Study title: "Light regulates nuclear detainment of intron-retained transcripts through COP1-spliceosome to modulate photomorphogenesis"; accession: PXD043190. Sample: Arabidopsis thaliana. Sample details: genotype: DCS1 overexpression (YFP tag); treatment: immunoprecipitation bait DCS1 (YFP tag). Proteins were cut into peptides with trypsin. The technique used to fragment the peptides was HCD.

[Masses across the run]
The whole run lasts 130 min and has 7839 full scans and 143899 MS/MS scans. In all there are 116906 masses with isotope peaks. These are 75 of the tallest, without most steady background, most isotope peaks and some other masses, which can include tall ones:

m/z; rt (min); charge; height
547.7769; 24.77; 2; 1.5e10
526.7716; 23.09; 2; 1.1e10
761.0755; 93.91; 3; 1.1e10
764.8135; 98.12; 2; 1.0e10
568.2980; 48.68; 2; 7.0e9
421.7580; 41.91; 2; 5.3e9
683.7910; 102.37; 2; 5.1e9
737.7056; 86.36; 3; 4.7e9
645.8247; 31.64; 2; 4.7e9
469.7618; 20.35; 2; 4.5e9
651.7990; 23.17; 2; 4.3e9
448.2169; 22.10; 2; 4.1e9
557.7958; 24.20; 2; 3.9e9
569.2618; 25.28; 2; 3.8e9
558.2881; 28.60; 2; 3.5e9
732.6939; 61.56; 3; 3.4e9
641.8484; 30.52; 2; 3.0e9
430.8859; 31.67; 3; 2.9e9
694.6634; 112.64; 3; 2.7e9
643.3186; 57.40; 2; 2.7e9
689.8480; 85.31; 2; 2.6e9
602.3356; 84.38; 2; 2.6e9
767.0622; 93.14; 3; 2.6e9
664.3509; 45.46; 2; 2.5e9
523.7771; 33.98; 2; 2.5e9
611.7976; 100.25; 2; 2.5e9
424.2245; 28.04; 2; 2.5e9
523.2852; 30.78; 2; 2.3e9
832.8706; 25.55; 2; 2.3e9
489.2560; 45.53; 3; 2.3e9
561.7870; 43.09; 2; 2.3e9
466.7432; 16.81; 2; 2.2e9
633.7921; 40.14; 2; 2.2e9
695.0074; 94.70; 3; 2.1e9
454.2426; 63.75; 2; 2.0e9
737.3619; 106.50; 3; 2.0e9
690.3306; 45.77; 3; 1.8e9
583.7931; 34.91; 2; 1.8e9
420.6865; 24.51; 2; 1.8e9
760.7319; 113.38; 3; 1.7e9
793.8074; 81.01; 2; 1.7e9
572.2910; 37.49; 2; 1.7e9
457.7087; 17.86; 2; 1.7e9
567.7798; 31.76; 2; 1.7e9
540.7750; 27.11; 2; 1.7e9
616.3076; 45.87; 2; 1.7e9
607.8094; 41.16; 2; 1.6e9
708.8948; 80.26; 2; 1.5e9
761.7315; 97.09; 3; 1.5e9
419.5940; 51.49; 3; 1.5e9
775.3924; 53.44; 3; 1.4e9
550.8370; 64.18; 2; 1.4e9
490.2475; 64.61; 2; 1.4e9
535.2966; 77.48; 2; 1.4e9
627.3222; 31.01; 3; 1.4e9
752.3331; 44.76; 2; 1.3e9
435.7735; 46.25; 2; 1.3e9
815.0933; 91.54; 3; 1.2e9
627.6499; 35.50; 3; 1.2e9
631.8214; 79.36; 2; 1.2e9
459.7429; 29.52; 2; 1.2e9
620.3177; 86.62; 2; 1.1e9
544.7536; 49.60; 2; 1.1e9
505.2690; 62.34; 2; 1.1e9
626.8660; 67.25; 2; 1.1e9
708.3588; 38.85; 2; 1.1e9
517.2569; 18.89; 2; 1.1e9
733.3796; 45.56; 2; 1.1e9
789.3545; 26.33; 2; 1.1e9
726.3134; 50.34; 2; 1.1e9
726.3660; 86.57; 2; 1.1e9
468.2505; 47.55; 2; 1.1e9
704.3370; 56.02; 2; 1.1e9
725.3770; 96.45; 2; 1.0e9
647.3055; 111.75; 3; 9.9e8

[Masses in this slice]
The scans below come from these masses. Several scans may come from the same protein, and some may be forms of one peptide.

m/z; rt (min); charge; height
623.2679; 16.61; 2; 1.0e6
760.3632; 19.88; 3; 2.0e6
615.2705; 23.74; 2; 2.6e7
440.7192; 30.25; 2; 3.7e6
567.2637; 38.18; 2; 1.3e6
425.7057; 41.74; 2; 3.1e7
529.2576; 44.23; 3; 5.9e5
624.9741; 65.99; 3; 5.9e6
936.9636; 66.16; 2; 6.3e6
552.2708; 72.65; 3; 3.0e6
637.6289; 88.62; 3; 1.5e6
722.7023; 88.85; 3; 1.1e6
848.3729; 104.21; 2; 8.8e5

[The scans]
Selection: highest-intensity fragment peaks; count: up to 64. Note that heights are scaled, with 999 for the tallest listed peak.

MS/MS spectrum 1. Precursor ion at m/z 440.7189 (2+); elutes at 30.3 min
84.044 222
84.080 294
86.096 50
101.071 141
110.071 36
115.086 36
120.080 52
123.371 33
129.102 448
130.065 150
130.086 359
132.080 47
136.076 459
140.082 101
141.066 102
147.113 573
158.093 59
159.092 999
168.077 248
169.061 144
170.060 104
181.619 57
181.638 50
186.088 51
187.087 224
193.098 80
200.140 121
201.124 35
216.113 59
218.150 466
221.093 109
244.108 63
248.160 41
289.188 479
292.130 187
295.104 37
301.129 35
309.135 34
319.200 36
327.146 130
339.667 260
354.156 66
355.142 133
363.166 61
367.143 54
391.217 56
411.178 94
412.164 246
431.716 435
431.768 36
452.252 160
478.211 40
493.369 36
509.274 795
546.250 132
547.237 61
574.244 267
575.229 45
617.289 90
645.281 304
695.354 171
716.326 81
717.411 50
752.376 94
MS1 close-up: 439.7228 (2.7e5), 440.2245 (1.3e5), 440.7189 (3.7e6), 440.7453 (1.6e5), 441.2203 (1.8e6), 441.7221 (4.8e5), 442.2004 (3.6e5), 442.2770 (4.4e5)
Ions assigned: imm(Q-NH3) at 84.044, imm(K-NH3) at 84.080, a1 at 101.071, y1-H2O at 129.102, y1-NH3 at 130.086, imm(Y) at 136.076, y1 at 147.113, a2 at 158.093, imm(W) at 159.092, b2-H2O at 168.077, b2-NH3 at 169.061, b2 at 186.088, internal-GY-CO at 193.098, y2-H2O at 200.140, y2-NH3 at 201.124, internal-GW-CO at 216.113, y2 at 218.150, internal-GY at 221.093, internal-GW at 244.108, y3 at 289.188, internal-GYA at 292.130, internal-GWG at 301.129, y6-NH3²⁺ at 339.667, b3-H2O at 354.156, b3-NH3 at 355.142, internal-GYAA at 363.166, b4-H2O at 411.178, b4-NH3 at 412.164, prec-H2O²⁺ at 431.716, y4 at 452.252, internal-WGYA at 478.211, y5 at 509.274, b5-H2O at 574.244, b5-NH3 at 575.229, b6-H2O at 645.281, y6 at 695.354, y7 at 752.376
Leading candidate: QGWGYAAK - confident

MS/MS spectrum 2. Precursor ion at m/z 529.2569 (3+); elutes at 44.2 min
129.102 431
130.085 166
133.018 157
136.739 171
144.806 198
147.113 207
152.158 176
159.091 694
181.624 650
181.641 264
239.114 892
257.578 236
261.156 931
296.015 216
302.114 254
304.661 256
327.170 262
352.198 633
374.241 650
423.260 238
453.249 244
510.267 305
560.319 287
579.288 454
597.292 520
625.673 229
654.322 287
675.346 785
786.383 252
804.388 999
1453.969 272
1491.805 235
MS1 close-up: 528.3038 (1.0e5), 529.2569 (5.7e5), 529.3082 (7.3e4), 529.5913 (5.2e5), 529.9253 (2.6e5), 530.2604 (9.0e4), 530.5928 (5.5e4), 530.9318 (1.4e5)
Ions assigned: y1-H2O at 129.102, y1-NH3 at 130.085, y1 at 147.113, imm(W) at 159.091, b2 at 239.114, y2 at 261.156, internal-DW at 302.114, b3 at 352.198, y3 at 374.241, b4 at 453.249, b5 at 510.267, y4 at 560.319, b6-H2O at 579.288, b7 at 654.322, y5 at 675.346, y6-H2O at 786.383, y6 at 804.388
Leading candidate: THITGSGQEDWLNK - confident

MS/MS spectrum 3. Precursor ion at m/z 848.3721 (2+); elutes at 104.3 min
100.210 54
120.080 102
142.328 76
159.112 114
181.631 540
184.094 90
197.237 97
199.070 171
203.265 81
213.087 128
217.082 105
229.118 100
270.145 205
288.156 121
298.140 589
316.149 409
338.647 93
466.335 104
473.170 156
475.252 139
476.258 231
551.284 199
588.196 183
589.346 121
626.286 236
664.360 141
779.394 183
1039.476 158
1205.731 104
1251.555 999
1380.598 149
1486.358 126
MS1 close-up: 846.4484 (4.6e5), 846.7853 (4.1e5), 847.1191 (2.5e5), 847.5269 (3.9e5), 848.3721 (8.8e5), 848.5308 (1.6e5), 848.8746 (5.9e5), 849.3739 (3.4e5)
Ions assigned: imm(F) at 120.080, b2-H2O at 199.070, internal-PD at 213.087, b2 at 217.082, internal-VE at 229.118, a3 at 288.156, b3-H2O at 298.140, b3 at 316.149, internal-EPDM at 473.170, y4 at 551.284, internal-PDMED at 588.196, y10²⁺ at 626.286, y5 at 664.360, y6 at 779.394, y8 at 1039.476, y10 at 1251.555, y11 at 1380.598
Leading candidate: [+42.0106]-SSVEPDMEDLFQEK - confident

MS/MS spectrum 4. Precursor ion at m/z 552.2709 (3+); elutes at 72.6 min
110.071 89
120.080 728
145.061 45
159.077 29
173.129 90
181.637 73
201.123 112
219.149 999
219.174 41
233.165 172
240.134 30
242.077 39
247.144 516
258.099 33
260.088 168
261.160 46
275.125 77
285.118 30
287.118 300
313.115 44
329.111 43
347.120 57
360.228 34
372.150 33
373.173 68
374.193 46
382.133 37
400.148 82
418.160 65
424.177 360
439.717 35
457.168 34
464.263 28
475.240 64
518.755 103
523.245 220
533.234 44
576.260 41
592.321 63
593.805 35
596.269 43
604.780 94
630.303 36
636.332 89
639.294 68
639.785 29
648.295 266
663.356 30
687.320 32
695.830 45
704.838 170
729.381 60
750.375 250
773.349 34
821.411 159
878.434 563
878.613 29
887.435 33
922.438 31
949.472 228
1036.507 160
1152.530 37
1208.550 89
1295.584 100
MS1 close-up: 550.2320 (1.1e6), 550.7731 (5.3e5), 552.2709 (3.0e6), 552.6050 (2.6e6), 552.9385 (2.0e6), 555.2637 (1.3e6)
Ions assigned: imm(H) at 110.071, imm(F) at 120.080, internal-SG at 145.061, internal-SA at 159.077, internal-LS-CO at 173.129, internal-LS at 201.123, a2 at 219.149, internal-FL-CO at 233.165, internal-SGD-H2O at 242.077, b2 at 247.144, internal-SGD at 260.088, internal-FL at 261.160, internal-HH at 275.125, y2 at 287.118, internal-SGDS at 347.120, b3 at 360.228, internal-LSGD at 373.173, internal-VHH at 374.193, y3 at 424.177, y8²⁺ at 439.717, internal-NIVH at 464.263, y9²⁺ at 475.240, y10²⁺ at 518.755, y4 at 523.245, y12-NH3²⁺ at 596.269, y12²⁺ at 604.780, y5 at 636.332, y13-H2O²⁺ at 639.294, y13-NH3²⁺ at 639.785, y13²⁺ at 648.295, y14-H2O²⁺ at 695.830, y14²⁺ at 704.838, y6 at 750.375, y7 at 821.411, y8 at 878.434, b10-H2O at 887.435, y9 at 949.472, y10 at 1036.507, y12 at 1208.550, y13 at 1295.584
Leading candidate: VFLSGDSAGANIVHHM - confident

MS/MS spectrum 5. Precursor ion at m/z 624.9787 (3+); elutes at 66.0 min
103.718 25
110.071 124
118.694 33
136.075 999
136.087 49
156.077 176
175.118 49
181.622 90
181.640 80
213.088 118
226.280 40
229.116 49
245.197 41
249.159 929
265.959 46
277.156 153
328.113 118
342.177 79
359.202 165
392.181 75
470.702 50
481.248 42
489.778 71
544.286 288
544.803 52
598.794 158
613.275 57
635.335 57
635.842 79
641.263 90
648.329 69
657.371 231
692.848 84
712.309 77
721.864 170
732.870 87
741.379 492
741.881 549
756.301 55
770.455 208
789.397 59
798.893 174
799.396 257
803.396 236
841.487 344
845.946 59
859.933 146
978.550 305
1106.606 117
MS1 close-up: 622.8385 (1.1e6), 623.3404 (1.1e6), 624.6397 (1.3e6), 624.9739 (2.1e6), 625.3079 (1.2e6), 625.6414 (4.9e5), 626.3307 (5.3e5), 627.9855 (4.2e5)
Ions assigned: imm(H) at 110.071, imm(Y) at 136.075, y1 at 175.118, internal-DP at 213.088, a2 at 249.159, b2 at 277.156, internal-DPD at 328.113, y3-NH3 at 342.177, y3 at 359.202, b3 at 392.181, y9²⁺ at 489.778, y5 at 544.286, y10-H2O²⁺ at 544.803, y11²⁺ at 635.335, y11²⁺ isotope at 635.842, y6 at 657.371, y12²⁺ at 692.848, internal-PDYQHA at 712.309, y13-NH3²⁺ at 732.870, y13²⁺ at 741.379, y13²⁺ isotope at 741.881, y7 at 770.455, y14²⁺ at 798.893, y14²⁺ isotope at 799.396, y8 at 841.487, y9 at 978.550, y10 at 1106.606
Leading candidate: YIDPDYQHALIGQPSR - confident

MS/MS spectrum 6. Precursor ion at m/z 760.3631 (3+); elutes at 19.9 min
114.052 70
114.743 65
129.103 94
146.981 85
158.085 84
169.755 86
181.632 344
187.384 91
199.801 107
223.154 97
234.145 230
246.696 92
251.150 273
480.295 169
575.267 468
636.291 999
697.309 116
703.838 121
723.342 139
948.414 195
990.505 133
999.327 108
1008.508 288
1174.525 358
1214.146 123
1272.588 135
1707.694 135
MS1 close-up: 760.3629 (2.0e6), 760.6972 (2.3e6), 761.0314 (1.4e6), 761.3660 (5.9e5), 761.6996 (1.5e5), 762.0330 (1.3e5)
Ions assigned: y1-H2O at 129.103, a2 at 223.154, y2 at 234.145, b2 at 251.150, b4 at 480.295, y5 at 575.267, y12²⁺ at 636.291, b9-H2O at 990.505, b9 at 1008.508, y11 at 1174.525
Leading candidate: LHKTPQSDTPPESNTAPEDSK - probable

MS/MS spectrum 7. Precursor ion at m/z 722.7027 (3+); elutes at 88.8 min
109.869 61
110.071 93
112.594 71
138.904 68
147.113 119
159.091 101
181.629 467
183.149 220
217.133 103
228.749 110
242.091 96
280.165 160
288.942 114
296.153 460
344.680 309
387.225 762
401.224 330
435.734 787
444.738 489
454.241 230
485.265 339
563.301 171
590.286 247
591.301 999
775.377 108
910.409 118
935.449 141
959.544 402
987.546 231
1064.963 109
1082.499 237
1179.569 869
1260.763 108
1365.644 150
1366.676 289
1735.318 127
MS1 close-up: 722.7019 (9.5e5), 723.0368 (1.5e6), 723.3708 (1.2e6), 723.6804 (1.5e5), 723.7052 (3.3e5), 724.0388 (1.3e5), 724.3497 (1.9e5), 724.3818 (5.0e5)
Ions assigned: imm(H) at 110.071, y1 at 147.113, imm(W) at 159.091, b5²⁺ at 296.153, b6²⁺ at 344.680, b7²⁺ at 401.224, b8-H2O²⁺ at 435.734, b8²⁺ at 444.738, b4 at 454.241, b9-H2O²⁺ at 485.265, y10²⁺ at 590.286, b5 at 591.301, y8 at 935.449, a9 at 959.544, b9 at 987.546, y10 at 1179.569
Leading candidate: RAPEHPISVPFDDSWTALK - confident

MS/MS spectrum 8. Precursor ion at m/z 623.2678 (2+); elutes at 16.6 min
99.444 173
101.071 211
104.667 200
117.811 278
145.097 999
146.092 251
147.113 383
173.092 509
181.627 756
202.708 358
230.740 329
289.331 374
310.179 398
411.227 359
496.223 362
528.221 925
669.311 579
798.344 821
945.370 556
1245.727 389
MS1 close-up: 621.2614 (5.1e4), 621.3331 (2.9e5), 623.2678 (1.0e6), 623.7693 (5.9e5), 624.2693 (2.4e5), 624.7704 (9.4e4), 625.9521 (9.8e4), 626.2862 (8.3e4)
Ions assigned: imm(Q) at 101.071, a2 at 145.097, y1 at 147.113, b2 at 173.092, y2 at 310.179, y3 at 411.227, y8-H2O²⁺ at 528.221, y5 at 669.311, y6 at 798.344, y7 at 945.370
Leading candidate: TAQM[+15.9949]EEETYK - confident

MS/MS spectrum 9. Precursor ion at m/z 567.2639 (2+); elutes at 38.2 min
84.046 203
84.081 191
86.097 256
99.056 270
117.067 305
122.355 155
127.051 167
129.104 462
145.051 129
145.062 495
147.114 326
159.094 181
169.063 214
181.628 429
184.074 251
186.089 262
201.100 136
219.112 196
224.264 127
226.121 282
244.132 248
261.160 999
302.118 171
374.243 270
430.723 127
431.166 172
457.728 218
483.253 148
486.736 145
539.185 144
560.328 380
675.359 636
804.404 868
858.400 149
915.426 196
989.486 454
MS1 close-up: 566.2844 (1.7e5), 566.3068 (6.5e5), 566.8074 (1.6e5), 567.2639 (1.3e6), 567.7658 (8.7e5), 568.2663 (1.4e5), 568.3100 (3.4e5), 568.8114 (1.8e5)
Relative to scan 2, the neutral mass is about 452.24 Da lighter. Shared peaks include that scan's y1, y2, y3, y4, y5 and y6.
Ions assigned: imm(E-H2O) at 84.046, imm(K-NH3) at 84.081, imm(L/I) at 86.097, a2 at 117.067, b2-H2O at 127.051, y1-H2O at 129.104, b2 at 145.062, y1 at 147.114, imm(W) at 159.094, b3-H2O at 184.074, internal-GQ at 186.089, y2-NH3 at 244.132, y2 at 261.160, internal-DW at 302.118, y3 at 374.243, internal-EDW at 431.166, y7-H2O²⁺ at 457.728, y8-NH3²⁺ at 486.736, y4 at 560.328, y5 at 675.359, y6 at 804.404, y7-NH3 at 915.426, y8 at 989.486
Leading candidate: GSGQEDWLNK - confident

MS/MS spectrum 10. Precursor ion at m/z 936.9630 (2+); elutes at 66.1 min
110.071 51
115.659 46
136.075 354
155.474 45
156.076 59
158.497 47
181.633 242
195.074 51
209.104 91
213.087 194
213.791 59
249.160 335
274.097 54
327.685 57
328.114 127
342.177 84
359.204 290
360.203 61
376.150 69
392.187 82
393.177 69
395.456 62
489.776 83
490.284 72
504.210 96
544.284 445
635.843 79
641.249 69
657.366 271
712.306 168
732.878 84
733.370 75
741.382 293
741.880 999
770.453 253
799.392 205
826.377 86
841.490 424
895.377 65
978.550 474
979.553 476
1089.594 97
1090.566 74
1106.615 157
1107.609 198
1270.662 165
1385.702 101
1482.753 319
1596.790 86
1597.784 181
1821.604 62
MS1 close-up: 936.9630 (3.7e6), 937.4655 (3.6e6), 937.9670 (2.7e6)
The same neutral mass as scan 5, at another charge and at about the same time. The peaks in common include that scan's y5, y6, y7, y8, y9, y9²⁺, y10 and y13²⁺.
Ions assigned: imm(H) at 110.071, imm(Y) at 136.075, internal-HA at 209.104, internal-DP at 213.087, a2 at 249.160, internal-DPD at 328.114, y3-NH3 at 342.177, y3 at 359.204, internal-PDY at 376.150, b3 at 392.187, y9²⁺ at 489.776, internal-PDYQ at 504.210, y5 at 544.284, y6 at 657.366, internal-PDYQHA at 712.306, y13-NH3²⁺ at 732.878, y13²⁺ at 741.382, y7 at 770.453, y8 at 841.490, b7 at 895.377, y9 at 978.550, y9 isotope at 979.553, y10-NH3 at 1089.594, y10 at 1106.615, y10 isotope at 1107.609, y14 at 1596.790
Leading candidate: YIDPDYQHALIGQPSR - confident

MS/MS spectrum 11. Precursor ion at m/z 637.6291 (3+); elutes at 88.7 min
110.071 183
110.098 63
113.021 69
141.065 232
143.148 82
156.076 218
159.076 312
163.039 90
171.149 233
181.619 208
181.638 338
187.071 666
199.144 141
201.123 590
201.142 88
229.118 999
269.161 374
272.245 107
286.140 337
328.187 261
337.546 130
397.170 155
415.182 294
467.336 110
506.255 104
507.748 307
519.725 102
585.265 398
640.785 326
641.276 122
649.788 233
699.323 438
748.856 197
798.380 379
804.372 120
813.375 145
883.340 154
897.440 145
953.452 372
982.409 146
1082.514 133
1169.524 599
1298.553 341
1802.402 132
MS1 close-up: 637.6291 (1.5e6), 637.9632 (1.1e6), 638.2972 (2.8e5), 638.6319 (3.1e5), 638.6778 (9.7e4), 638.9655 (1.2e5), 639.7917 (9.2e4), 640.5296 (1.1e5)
Ions assigned: imm(H) at 110.071, a2 at 159.076, internal-VV-CO at 171.149, b2 at 187.071, internal-VV at 199.144, internal-EV-CO at 201.123, internal-EV at 229.118, y2 at 269.161, b3 at 286.140, internal-VEV at 328.187, b4-H2O at 397.170, b4 at 415.182, y10²⁺ at 585.265, y11-H2O²⁺ at 640.785, y11²⁺ at 649.788, y12²⁺ at 699.323, y13²⁺ at 748.856, y14-H2O²⁺ at 804.372, y14²⁺ at 813.375, y8 at 953.452, y10 at 1169.524
Leading candidate: GEVEVVESEGEDHVFHL - confident

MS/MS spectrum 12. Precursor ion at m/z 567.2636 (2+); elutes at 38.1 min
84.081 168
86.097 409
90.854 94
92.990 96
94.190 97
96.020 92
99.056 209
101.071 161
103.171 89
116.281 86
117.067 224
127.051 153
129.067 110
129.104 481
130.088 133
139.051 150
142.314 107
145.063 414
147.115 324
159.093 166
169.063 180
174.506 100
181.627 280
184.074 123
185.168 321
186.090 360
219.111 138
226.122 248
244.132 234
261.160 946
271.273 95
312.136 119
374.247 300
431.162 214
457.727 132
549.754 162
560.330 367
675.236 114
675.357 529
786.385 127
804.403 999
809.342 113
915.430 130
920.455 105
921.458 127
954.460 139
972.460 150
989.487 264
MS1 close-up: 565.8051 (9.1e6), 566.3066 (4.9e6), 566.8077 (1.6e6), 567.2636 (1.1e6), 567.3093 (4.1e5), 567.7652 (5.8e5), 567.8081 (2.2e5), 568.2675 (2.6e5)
Same precursor as scan 9 and at about the same time. The peaks in common include that scan's b2, y1, y2, y3, y4, y5, y6 and y8.
Ions assigned: imm(K-NH3) at 84.081, imm(L/I) at 86.097, imm(Q) at 101.071, a2 at 117.067, b2-H2O at 127.051, y1-H2O at 129.104, y1-NH3 at 130.088, b2 at 145.063, y1 at 147.115, imm(W) at 159.093, b3-H2O at 184.074, internal-GQ at 186.090, y2-NH3 at 244.132, y2 at 261.160, b4-H2O at 312.136, y3 at 374.247, internal-EDW at 431.162, y7-H2O²⁺ at 457.727, y4 at 560.330, y5 at 675.357, y6-H2O at 786.385, y6 at 804.403, y7-NH3 at 915.430, y8-NH3 at 972.460, y8 at 989.487
Leading candidate: GSGQEDWLNK - confident

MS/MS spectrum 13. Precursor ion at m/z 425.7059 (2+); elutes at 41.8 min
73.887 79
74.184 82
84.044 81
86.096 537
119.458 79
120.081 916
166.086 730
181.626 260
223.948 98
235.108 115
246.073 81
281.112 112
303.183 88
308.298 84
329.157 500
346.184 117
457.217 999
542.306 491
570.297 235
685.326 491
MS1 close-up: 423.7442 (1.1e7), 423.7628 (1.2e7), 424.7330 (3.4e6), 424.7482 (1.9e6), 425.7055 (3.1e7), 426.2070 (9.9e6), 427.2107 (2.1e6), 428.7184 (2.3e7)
Ions assigned: imm(Q-NH3) at 84.044, imm(L/I) at 86.096, imm(F) at 120.081, y1 at 166.086, y2 at 281.112, b3 at 329.157, b4 at 457.217, a5 at 542.306, b5 at 570.297, b6 at 685.326
Leading candidate: RGDQLDF - confident

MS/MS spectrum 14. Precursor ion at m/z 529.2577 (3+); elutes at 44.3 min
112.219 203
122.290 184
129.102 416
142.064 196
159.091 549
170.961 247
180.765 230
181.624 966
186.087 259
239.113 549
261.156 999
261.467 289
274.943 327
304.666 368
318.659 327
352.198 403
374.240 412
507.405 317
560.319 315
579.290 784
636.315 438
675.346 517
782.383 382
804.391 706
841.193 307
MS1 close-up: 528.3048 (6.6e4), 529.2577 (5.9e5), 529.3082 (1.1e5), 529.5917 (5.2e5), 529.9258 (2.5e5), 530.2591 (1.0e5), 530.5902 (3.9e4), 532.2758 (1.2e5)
Same precursor as scan 2 and at about the same time. Shared peaks include that scan's b2, b3, y2, y3, y4, y5 and y6.
Ions assigned: y1-H2O at 129.102, imm(W) at 159.091, internal-GQ at 186.087, b2 at 239.113, y2 at 261.156, b7-H2O²⁺ at 318.659, b3 at 352.198, y3 at 374.240, y4 at 560.319, b6-H2O at 579.290, b7-H2O at 636.315, y5 at 675.346, b8 at 782.383, y6 at 804.391
Leading candidate: THITGSGQEDWLNK - confident

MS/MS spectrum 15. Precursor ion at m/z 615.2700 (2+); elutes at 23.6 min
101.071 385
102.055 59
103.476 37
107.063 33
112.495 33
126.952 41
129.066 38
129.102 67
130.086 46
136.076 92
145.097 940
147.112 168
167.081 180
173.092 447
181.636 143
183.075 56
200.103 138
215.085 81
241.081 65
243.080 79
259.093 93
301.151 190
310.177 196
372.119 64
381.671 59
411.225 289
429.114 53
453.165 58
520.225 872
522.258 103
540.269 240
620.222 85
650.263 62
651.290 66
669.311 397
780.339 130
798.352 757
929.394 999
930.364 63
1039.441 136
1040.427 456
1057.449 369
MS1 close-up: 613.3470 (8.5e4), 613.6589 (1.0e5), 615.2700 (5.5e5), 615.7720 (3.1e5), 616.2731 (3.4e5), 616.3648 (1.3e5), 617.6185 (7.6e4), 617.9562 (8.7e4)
Relative to scan 8, this peptide measures about 16.00 Da lighter. Shared peaks include scan 8's b2, y1, y2, y3, y5 and y6. Shifted by that mass: scan 8's y7 to 929.394.
Ions assigned: imm(Q) at 101.071, imm(E) at 102.055, y1-H2O at 129.102, y1-NH3 at 130.086, imm(Y) at 136.076, a2 at 145.097, y1 at 147.112, b2 at 173.092, internal-AQ at 200.103, internal-EE-H2O at 241.081, internal-EE at 259.093, b3 at 301.151, y2 at 310.177, y3 at 411.225, y8-H2O²⁺ at 520.225, y4-H2O at 522.258, y4 at 540.269, y5 at 669.311, y6-H2O at 780.339, y6 at 798.352, y7 at 929.394, y8-H2O at 1039.441, y8-NH3 at 1040.427, y8 at 1057.449
Leading candidate: TAQMEEETYK - confident

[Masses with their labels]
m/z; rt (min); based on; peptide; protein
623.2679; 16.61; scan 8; TAQM[+15.9949]EEETYK; TIL
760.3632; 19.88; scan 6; LHKTPQSDTPPESNTAPEDSK; TIL
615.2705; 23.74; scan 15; TAQMEEETYK; TIL
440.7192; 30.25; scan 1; QGWGYAAK; CXE12
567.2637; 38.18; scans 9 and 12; GSGQEDWLNK; CXE12
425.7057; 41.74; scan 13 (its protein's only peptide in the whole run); RGDQLDF; petG (rests on one peptide)
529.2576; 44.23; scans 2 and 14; THITGSGQEDWLNK; CXE12
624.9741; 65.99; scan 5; YIDPDYQHALIGQPSR; TIL
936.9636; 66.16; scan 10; YIDPDYQHALIGQPSR; TIL
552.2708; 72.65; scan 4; VFLSGDSAGANIVHHM; CXE12
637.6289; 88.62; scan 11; GEVEVVESEGEDHVFHL; CXE12
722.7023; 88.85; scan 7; RAPEHPISVPFDDSWTALK; CXE12
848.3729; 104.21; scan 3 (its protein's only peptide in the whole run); [+42.0106]-SSVEPDMEDLFQEK; ATL48 (rests on one peptide)

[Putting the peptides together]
- Scans 1, 2, 4, 7, 9, 11, 12 and 14: 6 peptides of Probable carboxylesterase 12 (CXE12, Q9SMN0). These scans cover residues 114-132, 136-149, 156-171, 270-277 and 285-301 of its 324 residues.
- Scans 5, 6, 8, 10 and 15: 3 peptides of Temperature-induced lipocalin-1 (TIL, Q9FGT8). These scans cover residues 106-121, 130-139 and 155-175 of its 186 residues.